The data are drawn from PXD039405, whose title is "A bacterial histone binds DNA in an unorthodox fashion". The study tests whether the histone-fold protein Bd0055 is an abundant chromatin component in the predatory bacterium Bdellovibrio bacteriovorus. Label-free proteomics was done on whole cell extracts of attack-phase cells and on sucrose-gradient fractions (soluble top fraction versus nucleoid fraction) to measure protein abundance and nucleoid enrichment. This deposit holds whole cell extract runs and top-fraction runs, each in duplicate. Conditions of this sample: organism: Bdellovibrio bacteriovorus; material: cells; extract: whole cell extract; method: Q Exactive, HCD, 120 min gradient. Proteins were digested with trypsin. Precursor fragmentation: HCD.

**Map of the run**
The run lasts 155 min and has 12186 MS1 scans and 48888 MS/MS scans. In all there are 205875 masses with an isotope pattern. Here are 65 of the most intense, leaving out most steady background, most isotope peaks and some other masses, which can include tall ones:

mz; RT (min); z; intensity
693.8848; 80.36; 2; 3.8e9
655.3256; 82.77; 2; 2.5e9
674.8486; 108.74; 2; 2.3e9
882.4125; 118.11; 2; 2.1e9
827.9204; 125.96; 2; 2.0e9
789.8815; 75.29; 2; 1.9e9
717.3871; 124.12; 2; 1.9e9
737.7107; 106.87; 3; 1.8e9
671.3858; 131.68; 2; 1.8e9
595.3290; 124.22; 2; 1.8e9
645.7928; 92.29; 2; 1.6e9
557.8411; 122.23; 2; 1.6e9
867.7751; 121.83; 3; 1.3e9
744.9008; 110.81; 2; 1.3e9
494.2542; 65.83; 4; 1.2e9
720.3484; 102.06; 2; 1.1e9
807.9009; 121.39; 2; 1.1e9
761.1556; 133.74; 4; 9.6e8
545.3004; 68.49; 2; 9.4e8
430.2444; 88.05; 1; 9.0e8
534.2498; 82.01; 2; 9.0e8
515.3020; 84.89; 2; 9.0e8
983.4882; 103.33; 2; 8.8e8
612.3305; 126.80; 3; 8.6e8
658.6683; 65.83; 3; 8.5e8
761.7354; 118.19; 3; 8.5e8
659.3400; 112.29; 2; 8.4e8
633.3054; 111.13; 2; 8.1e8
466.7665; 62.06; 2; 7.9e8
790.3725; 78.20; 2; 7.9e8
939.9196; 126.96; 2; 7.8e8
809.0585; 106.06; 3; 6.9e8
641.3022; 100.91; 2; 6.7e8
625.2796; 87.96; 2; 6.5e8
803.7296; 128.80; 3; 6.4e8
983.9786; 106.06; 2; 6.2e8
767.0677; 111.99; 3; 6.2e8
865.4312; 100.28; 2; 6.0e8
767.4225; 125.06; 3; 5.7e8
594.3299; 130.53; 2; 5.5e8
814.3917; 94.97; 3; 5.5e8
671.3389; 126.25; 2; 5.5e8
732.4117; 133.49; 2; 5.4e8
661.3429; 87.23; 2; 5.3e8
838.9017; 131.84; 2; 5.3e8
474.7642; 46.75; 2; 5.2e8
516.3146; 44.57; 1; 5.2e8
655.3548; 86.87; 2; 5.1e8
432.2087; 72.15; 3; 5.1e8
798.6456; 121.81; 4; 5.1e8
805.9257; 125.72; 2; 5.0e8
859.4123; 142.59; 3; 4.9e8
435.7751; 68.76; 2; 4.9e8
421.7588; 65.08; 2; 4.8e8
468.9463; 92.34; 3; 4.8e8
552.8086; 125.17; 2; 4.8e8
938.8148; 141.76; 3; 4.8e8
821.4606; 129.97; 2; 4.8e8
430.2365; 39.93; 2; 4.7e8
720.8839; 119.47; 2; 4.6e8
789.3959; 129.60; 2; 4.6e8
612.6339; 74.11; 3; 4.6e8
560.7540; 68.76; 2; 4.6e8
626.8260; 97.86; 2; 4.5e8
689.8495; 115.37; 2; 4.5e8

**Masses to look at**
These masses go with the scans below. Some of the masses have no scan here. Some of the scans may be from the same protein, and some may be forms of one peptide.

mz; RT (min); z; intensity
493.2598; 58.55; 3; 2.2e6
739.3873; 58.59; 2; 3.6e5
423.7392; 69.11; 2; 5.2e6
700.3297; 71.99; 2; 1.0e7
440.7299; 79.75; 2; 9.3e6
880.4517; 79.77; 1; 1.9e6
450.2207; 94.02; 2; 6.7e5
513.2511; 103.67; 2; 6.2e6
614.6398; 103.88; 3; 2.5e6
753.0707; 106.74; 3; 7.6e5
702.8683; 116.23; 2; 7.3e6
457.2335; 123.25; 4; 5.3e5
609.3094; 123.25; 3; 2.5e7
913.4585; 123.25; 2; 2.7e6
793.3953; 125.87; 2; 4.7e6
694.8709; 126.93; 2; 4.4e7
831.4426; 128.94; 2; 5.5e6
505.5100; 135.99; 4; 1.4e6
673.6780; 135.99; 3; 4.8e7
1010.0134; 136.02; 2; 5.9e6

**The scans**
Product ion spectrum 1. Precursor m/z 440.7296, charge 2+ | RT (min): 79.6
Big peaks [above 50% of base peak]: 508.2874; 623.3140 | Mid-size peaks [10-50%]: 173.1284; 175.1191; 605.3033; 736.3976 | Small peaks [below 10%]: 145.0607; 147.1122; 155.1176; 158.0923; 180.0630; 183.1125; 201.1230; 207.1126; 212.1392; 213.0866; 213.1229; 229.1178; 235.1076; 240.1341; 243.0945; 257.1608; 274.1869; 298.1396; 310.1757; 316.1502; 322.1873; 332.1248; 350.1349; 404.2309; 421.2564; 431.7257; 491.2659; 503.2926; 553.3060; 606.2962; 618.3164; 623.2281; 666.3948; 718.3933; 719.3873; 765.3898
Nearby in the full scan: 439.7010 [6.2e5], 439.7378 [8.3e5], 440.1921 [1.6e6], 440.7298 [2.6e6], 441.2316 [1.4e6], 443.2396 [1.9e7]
Peak labels:
| m/z | ion |
|---|---|
| 175.1191 | y1 |
| 274.1869 | y2 |
| 421.2564 | y3 |
| 508.2874 | y4 |
| 623.3140 | y5 |
| 736.3976 | y6 |
| 145.0607 | b2 |
| 158.0923 | y1-NH3 |
| 257.1608 | y2-NH3 |
| 404.2309 | y3-NH3 |
| 491.2659 | y4-NH3 |
| 605.3033 | y5-H2O |
| 718.3933 | y6-H2O |
| 240.1341 | b3-H2O |
| 431.7257 | parent-H2O++ |
| 173.1284 | int SL-CO |
| 183.1125 | int SL-H2O |
| 201.1230 | int SL |
| 207.1126 | int SF-CO |
| 229.1178 | int LD |
| 235.1076 | int SF |
| 298.1396 | int SLD-H2O |
| 316.1502 | int SLD |
| 332.1248 | int DSF-H2O |
| 350.1349 | int DSF |
Ranking:
1) GSLDSFVR [99%]
Protein: Phosphate-specific transport system accessory protein PhoU (phoU, Q6MP49)

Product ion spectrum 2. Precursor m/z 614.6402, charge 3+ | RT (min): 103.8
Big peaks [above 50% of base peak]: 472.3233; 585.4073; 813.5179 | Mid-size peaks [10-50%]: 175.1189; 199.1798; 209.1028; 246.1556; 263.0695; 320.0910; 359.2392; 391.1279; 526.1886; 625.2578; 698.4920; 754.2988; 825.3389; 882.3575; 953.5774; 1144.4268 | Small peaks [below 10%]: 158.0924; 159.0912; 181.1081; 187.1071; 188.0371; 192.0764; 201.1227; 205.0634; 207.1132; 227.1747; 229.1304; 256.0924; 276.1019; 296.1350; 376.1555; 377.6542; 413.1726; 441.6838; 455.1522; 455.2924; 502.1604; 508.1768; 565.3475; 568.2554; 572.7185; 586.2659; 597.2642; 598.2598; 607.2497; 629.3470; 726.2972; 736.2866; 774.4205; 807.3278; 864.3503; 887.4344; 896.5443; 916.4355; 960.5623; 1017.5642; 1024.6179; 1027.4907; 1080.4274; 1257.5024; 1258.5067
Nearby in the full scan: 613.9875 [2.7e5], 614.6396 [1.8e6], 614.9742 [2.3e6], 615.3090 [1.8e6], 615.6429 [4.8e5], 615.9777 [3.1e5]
Peak labels:
| m/z | ion |
|---|---|
| 175.1189 | y1 |
| 246.1556 | y2 |
| 359.2392 | y3 |
| 472.3233 | y4 |
| 585.4073 | y5 |
| 698.4920 | y6 |
| 813.5179 | y7 |
| 960.5623 | y8 |
| 209.1028 | b2 |
| 296.1350 | b3 |
| 526.1886 | b5 |
| 625.2578 | b6 |
| 754.2988 | b7 |
| 377.6542 | b7++ |
| 825.3389 | b8 |
| 413.1726 | b8++ |
| 882.3575 | b9 |
| 441.6838 | b9++ |
| 1144.4268 | b11 |
| 572.7185 | b11++ |
| 1257.5024 | b12 |
| 158.0924 | y1-NH3 |
| 229.1304 | y2-NH3 |
| 455.2924 | y4-NH3 |
| 953.5774 | y9-CH4SO |
| 1024.6179 | y10-CH4SO |
| 508.1768 | b5-H2O |
| 607.2497 | b6-H2O |
| 736.2866 | b7-H2O |
| 807.3278 | b8-H2O |
| 864.3503 | b9-H2O |
| 1080.4274 | b11-CH4SO |
| 181.1081 | a2 |
| 597.2642 | a6 |
| 199.1798 | int LI-CO |
| 205.0634 | int GM[+15.9949] |
| 227.1747 | int LI |
| 263.0695 | int M[+15.9949]D |
| 276.1019 | int AGM[+15.9949] |
| 320.0910 | int GM[+15.9949]D |
| 376.1555 | int M[+15.9949]DL |
| 391.1279 | int AGM[+15.9949]D |
| 455.1522 | int HSDD |
| 1258.5067 | b12 13C |
Ranking:
1) AHSDDVEAGM[+15.9949]DLILIAR [99%]
Protein: Phosphate-specific transport system accessory protein PhoU (phoU, Q6MP49)

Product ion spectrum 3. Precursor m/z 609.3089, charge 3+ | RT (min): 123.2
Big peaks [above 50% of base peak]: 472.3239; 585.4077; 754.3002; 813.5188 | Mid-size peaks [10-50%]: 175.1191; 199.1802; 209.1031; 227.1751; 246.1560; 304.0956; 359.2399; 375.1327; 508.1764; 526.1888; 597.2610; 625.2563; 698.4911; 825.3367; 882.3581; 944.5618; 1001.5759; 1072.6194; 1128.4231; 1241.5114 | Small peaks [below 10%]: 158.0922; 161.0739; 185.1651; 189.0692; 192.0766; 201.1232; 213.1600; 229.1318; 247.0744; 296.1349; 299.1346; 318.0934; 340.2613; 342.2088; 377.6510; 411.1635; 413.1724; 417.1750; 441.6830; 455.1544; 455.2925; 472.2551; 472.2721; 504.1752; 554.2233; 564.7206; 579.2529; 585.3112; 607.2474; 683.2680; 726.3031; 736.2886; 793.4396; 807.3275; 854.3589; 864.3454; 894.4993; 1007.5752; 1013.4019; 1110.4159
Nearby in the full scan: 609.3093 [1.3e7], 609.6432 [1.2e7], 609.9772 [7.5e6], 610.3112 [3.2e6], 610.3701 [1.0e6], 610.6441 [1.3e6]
Relative to scan 2, the neutral mass is about 15.99 Da lighter. Recurring here: scan 2's b9++, y1, y2, y3, y4, y5, y6 and y7. Moved by the same mass, divided by the ion's charge: that scan's b11 to 1128.4231, b11++ to 564.7206, b12 to 1241.5114, y8 to 944.5618.
Peak labels:
| m/z | ion |
|---|---|
| 175.1191 | y1 |
| 246.1560 | y2 |
| 359.2399 | y3 |
| 472.3239 | y4 |
| 585.4077 | y5 |
| 698.4911 | y6 |
| 813.5188 | y7 |
| 944.5618 | y8 |
| 1001.5759 | y9 |
| 1072.6194 | y10 |
| 209.1031 | b2 |
| 296.1349 | b3 |
| 411.1635 | b4 |
| 526.1888 | b5 |
| 625.2563 | b6 |
| 754.3002 | b7 |
| 377.6510 | b7++ |
| 825.3367 | b8 |
| 413.1724 | b8++ |
| 882.3581 | b9 |
| 441.6830 | b9++ |
| 1013.4019 | b10 |
| 1128.4231 | b11 |
| 564.7206 | b11++ |
| 1241.5114 | b12 |
| 158.0922 | y1-NH3 |
| 229.1318 | y2-NH3 |
| 455.2925 | y4-NH3 |
| 508.1764 | b5-H2O |
| 607.2474 | b6-H2O |
| 736.2886 | b7-H2O |
| 807.3275 | b8-H2O |
| 864.3454 | b9-H2O |
| 1110.4159 | b11-H2O |
| 597.2610 | a6 |
| 726.3031 | a7 |
| 854.3589 | a9 |
| 161.0739 | int GM-CO |
| 189.0692 | int GM |
| 199.1802 | int LI-CO |
| 227.1751 | int LI |
| 247.0744 | int MD |
| 304.0956 | int GMD |
| 318.0934 | int SDD |
| 340.2613 | int LIL |
| 375.1327 | int AGMD |
| 455.1544 | int HSDD |
Ranking:
1) AHSDDVEAGMDLILIAR [98%]
Protein: Phosphate-specific transport system accessory protein PhoU (phoU, Q6MP49)

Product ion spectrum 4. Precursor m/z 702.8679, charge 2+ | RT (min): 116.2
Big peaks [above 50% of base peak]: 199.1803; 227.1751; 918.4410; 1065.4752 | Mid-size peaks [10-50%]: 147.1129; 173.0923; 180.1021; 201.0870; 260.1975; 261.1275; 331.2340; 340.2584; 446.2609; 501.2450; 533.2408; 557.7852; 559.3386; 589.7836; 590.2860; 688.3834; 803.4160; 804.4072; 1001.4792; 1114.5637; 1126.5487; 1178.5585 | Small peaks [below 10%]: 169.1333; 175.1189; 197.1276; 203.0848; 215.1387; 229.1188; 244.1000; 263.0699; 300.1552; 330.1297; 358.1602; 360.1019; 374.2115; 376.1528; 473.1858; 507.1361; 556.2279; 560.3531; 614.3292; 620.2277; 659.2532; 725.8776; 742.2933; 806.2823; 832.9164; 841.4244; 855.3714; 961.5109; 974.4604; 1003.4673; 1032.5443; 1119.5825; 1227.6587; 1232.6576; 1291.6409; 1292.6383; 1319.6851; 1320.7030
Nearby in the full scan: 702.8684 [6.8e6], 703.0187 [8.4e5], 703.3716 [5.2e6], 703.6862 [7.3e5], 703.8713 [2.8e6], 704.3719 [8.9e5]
Peak labels:
| m/z | ion |
|---|---|
| 147.1129 | y1 |
| 260.1975 | y2 |
| 331.2340 | y3 |
| 446.2609 | y4 |
| 559.3386 | y5 |
| 688.3834 | y6 |
| 803.4160 | y7 |
| 918.4410 | y8 |
| 1065.4752 | y9 |
| 533.2408 | y9++ |
| 1178.5585 | y10 |
| 589.7836 | y10++ |
| 1291.6409 | y11 |
| 227.1751 | b2 |
| 340.2584 | b3 |
| 1001.4792 | y9-CH4SO |
| 501.2450 | y9-CH4SO++ |
| 1114.5637 | y10-CH4SO |
| 557.7852 | y10-CH4SO++ |
| 199.1803 | a2 |
| 229.1188 | int ID |
| 261.1275 | int LM[+15.9949] |
| 263.0699 | int M[+15.9949]D |
| 300.1552 | int IDA |
| 358.1602 | int DEI |
| 360.1019 | int DDE |
| 374.2115 | int LLM[+15.9949] |
| 376.1528 | int LM[+15.9949]D |
| 473.1858 | int DDEI |
| 507.1361 | int M[+15.9949]DDE |
| 590.2860 | y10++ 13C |
Ranking:
1) ILLM[+15.9949]DDEIDALK [99%]
Protein: Phosphate-specific transport system accessory protein PhoU (phoU, Q6MP49)

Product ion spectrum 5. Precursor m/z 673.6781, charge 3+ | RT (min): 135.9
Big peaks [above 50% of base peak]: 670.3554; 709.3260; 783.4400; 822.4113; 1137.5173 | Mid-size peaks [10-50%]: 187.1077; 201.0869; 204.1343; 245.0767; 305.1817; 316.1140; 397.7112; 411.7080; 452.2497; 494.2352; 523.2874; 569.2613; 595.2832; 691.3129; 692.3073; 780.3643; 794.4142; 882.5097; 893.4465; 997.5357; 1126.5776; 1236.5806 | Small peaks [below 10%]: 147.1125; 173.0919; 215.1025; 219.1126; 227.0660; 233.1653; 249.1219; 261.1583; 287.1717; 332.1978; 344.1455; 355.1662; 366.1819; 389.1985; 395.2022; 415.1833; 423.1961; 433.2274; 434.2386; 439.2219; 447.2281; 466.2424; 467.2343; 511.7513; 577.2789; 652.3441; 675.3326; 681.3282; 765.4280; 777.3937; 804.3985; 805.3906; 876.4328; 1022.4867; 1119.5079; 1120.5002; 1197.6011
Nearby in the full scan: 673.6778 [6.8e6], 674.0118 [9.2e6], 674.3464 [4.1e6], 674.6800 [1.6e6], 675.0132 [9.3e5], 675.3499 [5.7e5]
Peak labels:
| m/z | ion |
|---|---|
| 147.1125 | y1 |
| 204.1343 | y2 |
| 305.1817 | y3 |
| 452.2497 | y4 |
| 523.2874 | y5 |
| 670.3554 | y6 |
| 783.4400 | y7 |
| 882.5097 | y8 |
| 997.5357 | y9 |
| 1126.5776 | y10 |
| 423.1961 | b4 |
| 494.2352 | b5 |
| 595.2832 | b6 |
| 709.3260 | b7 |
| 355.1662 | b7++ |
| 822.4113 | b8 |
| 411.7080 | b8++ |
| 893.4465 | b9 |
| 447.2281 | b9++ |
| 1022.4867 | b10 |
| 511.7513 | b10++ |
| 1137.5173 | b11 |
| 569.2613 | b11++ |
| 1236.5806 | b12 |
| 675.3326 | b13++ |
| 187.1077 | y2-NH3 |
| 287.1717 | y3-H2O |
| 434.2386 | y4-H2O |
| 652.3441 | y6-H2O |
| 765.4280 | y7-H2O |
| 691.3129 | b7-H2O |
| 804.3985 | b8-H2O |
| 805.3906 | b8-NH3 |
| 1119.5079 | b11-H2O |
| 395.2022 | a4 |
| 466.2424 | a5 |
| 681.3282 | a7 |
| 794.4142 | a8 |
| 173.0919 | int AT |
| 201.0869 | int AE |
| 215.1025 | int DV |
| 219.1126 | int FA |
| 227.0660 | int ED-H2O |
| 233.1653 | int IF-CO |
| 245.0767 | int ED |
| 249.1219 | int FT |
| 261.1583 | int IF |
| 316.1140 | int AED |
| 332.1978 | int IFA |
| 344.1455 | int EDV |
| 366.1819 | int FAF |
| 415.1833 | int AEDV |
Ranking:
1) LGDHATNIAEDVIFAFTGK [99%]
Protein: Phosphate-specific transport system accessory protein PhoU (phoU, Q6MP49)

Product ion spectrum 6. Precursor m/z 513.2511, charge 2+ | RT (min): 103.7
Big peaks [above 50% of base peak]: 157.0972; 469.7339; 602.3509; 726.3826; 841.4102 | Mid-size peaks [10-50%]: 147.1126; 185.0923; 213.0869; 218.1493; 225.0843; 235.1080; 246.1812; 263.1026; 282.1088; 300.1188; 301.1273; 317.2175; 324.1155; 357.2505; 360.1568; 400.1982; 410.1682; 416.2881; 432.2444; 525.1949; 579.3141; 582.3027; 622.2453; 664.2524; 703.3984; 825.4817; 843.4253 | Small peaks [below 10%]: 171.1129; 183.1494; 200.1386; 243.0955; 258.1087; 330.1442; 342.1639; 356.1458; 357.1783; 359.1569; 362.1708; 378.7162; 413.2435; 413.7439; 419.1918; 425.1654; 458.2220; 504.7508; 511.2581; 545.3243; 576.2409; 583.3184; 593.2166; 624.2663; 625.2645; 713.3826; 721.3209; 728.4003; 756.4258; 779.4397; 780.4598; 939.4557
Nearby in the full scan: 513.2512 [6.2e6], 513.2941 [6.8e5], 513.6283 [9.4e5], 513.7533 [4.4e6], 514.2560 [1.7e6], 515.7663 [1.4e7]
Peak labels:
| m/z | ion |
|---|---|
| 147.1126 | y1 |
| 218.1493 | y2 |
| 317.2175 | y3 |
| 432.2444 | y4 |
| 579.3141 | y5 |
| 726.3826 | y6 |
| 841.4102 | y7 |
| 469.7339 | y8++ |
| 185.0923 | b2 |
| 300.1188 | b3 |
| 200.1386 | y2-H2O |
| 282.1088 | b3-H2O |
| 576.2409 | b5-H2O |
| 157.0972 | a2 |
| 171.1129 | int VA |
| 213.0869 | int PD |
| 235.1080 | int DF-CO |
| 263.1026 | int DF |
| 360.1568 | int PDF |
| 362.1708 | int FDV |
| 410.1682 | int DFF |
| 525.1949 | int DFFD |
| 721.3209 | int PDFFDV |
Ranking:
1) SPDFFDVAK [99%]
Protein: Putative exported protein (Bd3088, Q6MIR2)

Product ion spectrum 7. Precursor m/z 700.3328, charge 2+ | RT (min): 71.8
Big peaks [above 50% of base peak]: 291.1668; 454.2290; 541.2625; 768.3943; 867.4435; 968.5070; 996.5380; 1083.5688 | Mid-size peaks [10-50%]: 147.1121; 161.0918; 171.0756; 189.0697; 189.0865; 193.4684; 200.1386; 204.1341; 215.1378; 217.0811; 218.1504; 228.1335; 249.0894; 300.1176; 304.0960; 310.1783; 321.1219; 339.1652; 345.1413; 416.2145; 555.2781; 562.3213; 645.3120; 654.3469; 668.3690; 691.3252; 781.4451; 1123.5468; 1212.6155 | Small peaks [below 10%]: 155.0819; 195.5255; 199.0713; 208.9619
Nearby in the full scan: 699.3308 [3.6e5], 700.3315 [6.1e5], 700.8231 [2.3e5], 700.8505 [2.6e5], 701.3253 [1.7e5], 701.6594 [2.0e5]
Peak labels:
| m/z | ion |
|---|---|
| 147.1121 | y1 |
| 204.1341 | y2 |
| 291.1668 | y3 |
| 454.2290 | y4 |
| 541.2625 | y5 |
| 654.3469 | y6 |
| 768.3943 | y7 |
| 968.5070 | y9 |
| 189.0697 | b2 |
| 304.0960 | b3 |
| 691.3252 | parent-H2O++ |
| 200.1386 | int NI-CO |
| 228.1335 | int NI |
| 345.1413 | int DQT |
Ranking:
1) MGDQTVNISYSGK [99%]
Protein: Phosphate-specific transport system accessory protein PhoU (phoU, Q6MP49)
Likely co-fragmented peptide: TSESGGTLISSAYK/2 at m/z 700.85, with b2 189.0865, y2 310.1783, y5 555.2781, y7 781.4451, y10 996.5380, y11 1083.5688, y12 1212.6155

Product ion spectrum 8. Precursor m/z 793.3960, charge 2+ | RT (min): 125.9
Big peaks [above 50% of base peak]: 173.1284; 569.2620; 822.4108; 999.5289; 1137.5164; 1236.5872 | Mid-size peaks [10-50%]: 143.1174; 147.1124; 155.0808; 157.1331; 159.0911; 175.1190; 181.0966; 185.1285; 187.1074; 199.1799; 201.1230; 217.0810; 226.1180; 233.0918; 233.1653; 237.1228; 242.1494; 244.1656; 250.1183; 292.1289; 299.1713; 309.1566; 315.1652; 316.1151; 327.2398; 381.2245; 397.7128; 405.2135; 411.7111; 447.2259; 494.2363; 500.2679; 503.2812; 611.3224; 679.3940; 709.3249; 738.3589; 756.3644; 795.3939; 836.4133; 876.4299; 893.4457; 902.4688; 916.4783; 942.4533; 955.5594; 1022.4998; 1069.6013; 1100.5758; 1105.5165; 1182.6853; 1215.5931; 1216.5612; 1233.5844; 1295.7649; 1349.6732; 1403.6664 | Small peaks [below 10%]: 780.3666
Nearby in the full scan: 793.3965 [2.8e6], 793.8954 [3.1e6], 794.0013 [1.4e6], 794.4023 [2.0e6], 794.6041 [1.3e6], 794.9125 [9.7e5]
Against scan 5, the neutral mass is about 433.24 Da lighter. The peaks in common include that scan's b8, b8++, b9, b9++, b10, b11, b11++ and b12. Moved by the same mass: that scan's y6 to 237.1228 (y2 here).
Peak labels:
| m/z | ion |
|---|---|
| 237.1228 | y2 |
| 494.2363 | b5 |
| 709.3249 | b7 |
| 822.4108 | b8 |
| 411.7111 | b8++ |
| 893.4457 | b9 |
| 447.2259 | b9++ |
| 1022.4998 | b10 |
| 1137.5164 | b11 |
| 569.2620 | b11++ |
| 1236.5872 | b12 |
| 1349.6732 | b13 |
| 876.4299 | b9-NH3 |
| 143.1174 | a2 |
| 299.1713 | int NIA |
| 316.1151 | int AED |
Ranking:
1) LGDHATNIAEDVIFA [99%]
Protein: Phosphate-specific transport system accessory protein PhoU (phoU, Q6MP49)

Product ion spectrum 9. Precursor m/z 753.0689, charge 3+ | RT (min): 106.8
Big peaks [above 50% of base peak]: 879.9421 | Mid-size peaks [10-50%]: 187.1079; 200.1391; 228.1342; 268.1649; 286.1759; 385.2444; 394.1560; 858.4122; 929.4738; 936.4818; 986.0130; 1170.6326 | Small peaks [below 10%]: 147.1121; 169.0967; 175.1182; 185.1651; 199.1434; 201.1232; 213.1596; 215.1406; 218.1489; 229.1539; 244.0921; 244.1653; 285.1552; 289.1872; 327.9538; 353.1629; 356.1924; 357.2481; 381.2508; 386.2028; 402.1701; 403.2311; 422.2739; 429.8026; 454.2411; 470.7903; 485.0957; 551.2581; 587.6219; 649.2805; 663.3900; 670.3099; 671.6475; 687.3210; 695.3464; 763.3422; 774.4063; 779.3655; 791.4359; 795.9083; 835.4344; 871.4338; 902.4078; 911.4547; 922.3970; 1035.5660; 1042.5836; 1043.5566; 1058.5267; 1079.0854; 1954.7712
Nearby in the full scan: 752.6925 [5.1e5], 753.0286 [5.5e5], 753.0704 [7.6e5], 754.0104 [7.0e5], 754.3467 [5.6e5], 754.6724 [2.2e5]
Peak labels:
| m/z | ion |
|---|---|
| 175.1182 | y1 |
| 470.7903 | y8++ |
| 795.9083 | y13++ |
| 879.9421 | y15++ |
| 936.4818 | y16++ |
| 986.0130 | y17++ |
| 1035.5660 | y18++ |
| 1079.0854 | y19++ |
| 187.1079 | b2 |
| 286.1759 | b3 |
| 385.2444 | b4 |
| 871.4338 | y15-NH3++ |
| 169.0967 | b2-H2O |
| 268.1649 | b3-H2O |
| 357.2481 | a4 |
| 185.1651 | int VI-CO |
| 199.1434 | int VV |
| 213.1596 | int VI |
| 215.1406 | int TL |
| 244.0921 | int NE |
| 381.2508 | int VIPA |
Ranking:
1) VSVVIPAYNEEDRLPGTLQR selected as M+1 [90%]
Protein: dolichyl-phosphate beta-glucosyltransferase (Bd2270, Q6MKV7)

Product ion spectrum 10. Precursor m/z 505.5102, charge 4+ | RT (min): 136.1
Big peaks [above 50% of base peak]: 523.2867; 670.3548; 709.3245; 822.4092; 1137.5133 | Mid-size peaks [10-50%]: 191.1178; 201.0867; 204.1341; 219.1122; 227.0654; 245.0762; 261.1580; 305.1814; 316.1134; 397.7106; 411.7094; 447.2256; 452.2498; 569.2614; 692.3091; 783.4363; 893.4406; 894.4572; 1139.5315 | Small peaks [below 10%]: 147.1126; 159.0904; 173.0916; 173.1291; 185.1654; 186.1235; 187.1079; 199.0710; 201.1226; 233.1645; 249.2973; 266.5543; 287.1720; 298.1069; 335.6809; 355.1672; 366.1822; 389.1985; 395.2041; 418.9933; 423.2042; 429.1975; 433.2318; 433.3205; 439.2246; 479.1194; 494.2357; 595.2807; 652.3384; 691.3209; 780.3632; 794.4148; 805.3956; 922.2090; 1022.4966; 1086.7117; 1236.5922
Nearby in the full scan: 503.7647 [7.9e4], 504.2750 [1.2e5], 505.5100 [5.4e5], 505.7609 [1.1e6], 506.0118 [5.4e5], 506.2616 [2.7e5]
Same neutral mass as scan 5, at another charge and at about the same time. The peaks in common include that scan's b12, y1, y2, y3, y4, y5, y6 and y7.
Peak labels:
| m/z | ion |
|---|---|
| 147.1126 | y1 |
| 204.1341 | y2 |
| 305.1814 | y3 |
| 452.2498 | y4 |
| 523.2867 | y5 |
| 670.3548 | y6 |
| 335.6809 | y6++ |
| 783.4363 | y7 |
| 494.2357 | b5 |
| 595.2807 | b6 |
| 709.3245 | b7 |
| 355.1672 | b7++ |
| 822.4092 | b8 |
| 411.7094 | b8++ |
| 893.4406 | b9 |
| 447.2256 | b9++ |
| 1022.4966 | b10 |
| 1137.5133 | b11 |
| 569.2614 | b11++ |
| 1236.5922 | b12 |
| 186.1235 | y2-H2O |
| 187.1079 | y2-NH3 |
| 287.1720 | y3-H2O |
| 652.3384 | y6-H2O |
| 691.3209 | b7-H2O |
| 794.4148 | a8 |
| 173.0916 | int AT |
| 191.1178 | int FA-CO |
| 201.0867 | int AE |
| 219.1122 | int FA |
| 227.0654 | int ED-H2O |
| 233.1645 | int IF-CO |
| 245.0762 | int ED |
| 261.1580 | int IF |
| 316.1134 | int AED |
| 366.1822 | int FAF |
| 429.1975 | int IAED |
Ranking:
1) LGDHATNIAEDVIFAFTGK [99%]
Protein: Phosphate-specific transport system accessory protein PhoU (phoU, Q6MP49)

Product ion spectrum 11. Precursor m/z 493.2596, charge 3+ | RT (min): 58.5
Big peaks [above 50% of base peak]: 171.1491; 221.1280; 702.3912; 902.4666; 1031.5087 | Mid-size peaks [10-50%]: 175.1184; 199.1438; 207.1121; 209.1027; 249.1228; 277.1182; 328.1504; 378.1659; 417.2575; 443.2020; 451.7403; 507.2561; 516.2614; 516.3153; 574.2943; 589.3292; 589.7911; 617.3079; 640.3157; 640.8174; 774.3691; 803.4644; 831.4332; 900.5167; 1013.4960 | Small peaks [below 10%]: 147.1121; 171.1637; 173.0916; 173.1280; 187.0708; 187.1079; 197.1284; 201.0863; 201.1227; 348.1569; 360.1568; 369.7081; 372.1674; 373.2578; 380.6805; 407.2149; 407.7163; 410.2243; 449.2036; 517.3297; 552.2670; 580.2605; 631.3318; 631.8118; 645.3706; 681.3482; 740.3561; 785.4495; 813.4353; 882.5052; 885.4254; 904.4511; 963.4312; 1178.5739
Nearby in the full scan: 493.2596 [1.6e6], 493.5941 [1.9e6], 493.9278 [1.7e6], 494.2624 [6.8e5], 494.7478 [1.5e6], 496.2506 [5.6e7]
Peak labels:
| m/z | ion |
|---|---|
| 147.1121 | y1 |
| 417.2575 | y3 |
| 516.3153 | y4 |
| 645.3706 | y5 |
| 702.3912 | y6 |
| 831.4332 | y7 |
| 902.4666 | y8 |
| 451.7403 | y8++ |
| 1031.5087 | y9 |
| 516.2614 | y9++ |
| 1178.5739 | y10 |
| 589.7911 | y10++ |
| 640.3157 | y11++ |
| 199.1438 | b2 |
| 813.4353 | y7-H2O |
| 407.2149 | y7-H2O++ |
| 885.4254 | y8-NH3 |
| 1013.4960 | y9-H2O |
| 507.2561 | y9-H2O++ |
| 631.8118 | y11-NH3++ |
| 681.3482 | y12-NH3++ |
| 171.1491 | a2 |
| 173.0916 | int EA-CO |
| 173.1280 | int VT-CO |
| 187.0708 | int EG |
| 201.0863 | int EA |
| 201.1227 | int VT |
| 221.1280 | int TF-CO |
| 249.1228 | int TF |
| 277.1182 | int FE |
| 348.1569 | int FEA |
| 360.1568 | int TFE-H2O |
| 378.1659 | int TFE |
| 449.2036 | int TFEA |
| 640.8174 | y11++ 13C |
Ranking:
1) VVTFEAEGEVNRK [99%]
Protein: Putative exported protein (Bd3088, Q6MIR2)

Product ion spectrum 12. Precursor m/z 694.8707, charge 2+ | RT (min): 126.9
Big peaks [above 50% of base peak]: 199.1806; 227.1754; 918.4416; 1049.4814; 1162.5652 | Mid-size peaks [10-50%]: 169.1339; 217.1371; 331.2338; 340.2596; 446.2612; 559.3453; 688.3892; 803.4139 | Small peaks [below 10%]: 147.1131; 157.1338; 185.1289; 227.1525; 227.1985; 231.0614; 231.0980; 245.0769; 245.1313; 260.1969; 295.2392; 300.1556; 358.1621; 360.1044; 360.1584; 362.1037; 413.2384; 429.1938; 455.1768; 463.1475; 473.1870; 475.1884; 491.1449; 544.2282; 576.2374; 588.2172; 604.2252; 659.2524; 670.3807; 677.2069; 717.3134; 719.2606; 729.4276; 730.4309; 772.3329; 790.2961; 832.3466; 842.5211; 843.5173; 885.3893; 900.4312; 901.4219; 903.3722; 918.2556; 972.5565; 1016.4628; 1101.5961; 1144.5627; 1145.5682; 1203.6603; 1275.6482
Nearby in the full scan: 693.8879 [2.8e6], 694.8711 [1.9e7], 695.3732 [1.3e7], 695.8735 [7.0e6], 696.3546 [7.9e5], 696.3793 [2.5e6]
Relative to scan 4, this peptide measures about 15.99 Da lighter. Recurring here: scan 4's y1, y2, y3, y4, y5, y6, y7 and y8. Shifted by that mass: that scan's y9 to 1049.4814, y10 to 1162.5652, y11 to 1275.6482.
Peak labels:
| m/z | ion |
|---|---|
| 147.1131 | y1 |
| 260.1969 | y2 |
| 331.2338 | y3 |
| 446.2612 | y4 |
| 559.3453 | y5 |
| 688.3892 | y6 |
| 803.4139 | y7 |
| 918.4416 | y8 |
| 1049.4814 | y9 |
| 1162.5652 | y10 |
| 1275.6482 | y11 |
| 227.1754 | b2 |
| 340.2596 | b3 |
| 670.3807 | y6-H2O |
| 900.4312 | y8-H2O |
| 901.4219 | y8-NH3 |
| 1144.5627 | y10-H2O |
| 199.1806 | a2 |
| 157.1338 | int AL-CO |
| 185.1289 | int AL |
| 217.1371 | int LM-CO |
| 231.0614 | int DD |
| 245.0769 | int DE |
| 245.1313 | int LM |
| 300.1556 | int IDA |
| 358.1621 | int DEI |
| 360.1044 | int DDE |
| 360.1584 | int LMD |
| 362.1037 | int MDD |
| 413.2384 | int IDAL |
| 473.1870 | int DDEI |
| 475.1884 | int LMDD |
| 491.1449 | int MDDE |
| 1145.5682 | y10-H2O 13C |
Ranking:
1) ILLMDDEIDALK [99%]
Protein: Phosphate-specific transport system accessory protein PhoU (phoU, Q6MP49)

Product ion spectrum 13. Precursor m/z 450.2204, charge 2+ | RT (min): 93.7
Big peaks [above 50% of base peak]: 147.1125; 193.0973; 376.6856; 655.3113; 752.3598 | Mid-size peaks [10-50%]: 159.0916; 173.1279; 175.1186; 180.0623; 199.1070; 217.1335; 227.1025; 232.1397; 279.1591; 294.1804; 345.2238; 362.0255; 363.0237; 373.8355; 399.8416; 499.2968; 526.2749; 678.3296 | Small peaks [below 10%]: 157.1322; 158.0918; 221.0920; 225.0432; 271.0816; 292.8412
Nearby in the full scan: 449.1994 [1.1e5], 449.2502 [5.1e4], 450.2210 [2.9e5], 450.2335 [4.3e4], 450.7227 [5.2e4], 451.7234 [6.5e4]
Peak labels:
| m/z | ion |
|---|---|
| 147.1125 | y1 |
| 294.1804 | y2 |
| 655.3113 | y5 |
| 752.3598 | y6 |
| 376.6856 | y6++ |
| 217.1335 | a2 |
| 199.1070 | int PE-CO |
| 227.1025 | int PE |
Ranking:
1) FPEMTFK [99%]
Protein: Putative exported protein (Bd3088, Q6MIR2)

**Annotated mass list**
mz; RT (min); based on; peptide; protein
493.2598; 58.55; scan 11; VVTFEAEGEVNRK; Putative exported protein (Q6MIR2)
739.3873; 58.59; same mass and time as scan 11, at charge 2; VVTFEAEGEVNRK; Putative exported protein (Q6MIR2)
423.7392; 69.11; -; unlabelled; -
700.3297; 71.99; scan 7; MGDQTVNISYSGK; phoU
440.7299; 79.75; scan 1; GSLDSFVR; phoU
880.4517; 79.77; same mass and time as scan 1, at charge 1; GSLDSFVR; phoU
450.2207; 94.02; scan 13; FPEMTFK; Putative exported protein (Q6MIR2)
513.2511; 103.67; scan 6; SPDFFDVAK; Putative exported protein (Q6MIR2)
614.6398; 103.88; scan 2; AHSDDVEAGM[+15.9949]DLILIAR; phoU
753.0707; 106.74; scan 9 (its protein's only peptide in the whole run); VSVVIPAYNEEDRLPGTLQR selected as M+1; dolichyl-phosphate beta-glucosyltransferase (Q6MKV7) (rests on one peptide)
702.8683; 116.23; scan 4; ILLM[+15.9949]DDEIDALK; phoU
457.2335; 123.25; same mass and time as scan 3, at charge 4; AHSDDVEAGMDLILIAR; phoU
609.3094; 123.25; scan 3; AHSDDVEAGMDLILIAR; phoU
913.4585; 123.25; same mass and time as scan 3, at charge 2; AHSDDVEAGMDLILIAR; phoU
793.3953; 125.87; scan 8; LGDHATNIAEDVIFA; phoU
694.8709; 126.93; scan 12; ILLMDDEIDALK; phoU
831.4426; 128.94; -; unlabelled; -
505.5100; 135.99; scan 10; LGDHATNIAEDVIFAFTGK; phoU
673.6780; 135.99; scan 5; LGDHATNIAEDVIFAFTGK; phoU
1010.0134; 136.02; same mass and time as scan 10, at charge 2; LGDHATNIAEDVIFAFTGK; phoU

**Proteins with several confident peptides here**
- Scans 1, 2, 3, 4, 5, 7, 8, 10 and 12: 6 peptides of Phosphate-specific transport system accessory protein PhoU (phoU, Q6MP49). These scans cover residues 96-108, 136-143, 152-163, 176-192 and 197-215 of its 224 residues.
- Scans 6, 11 and 13: 3 peptides of Putative exported protein (Bd3088, Q6MIR2). These scans cover residues 89-104 and 149-161 of its 201 residues.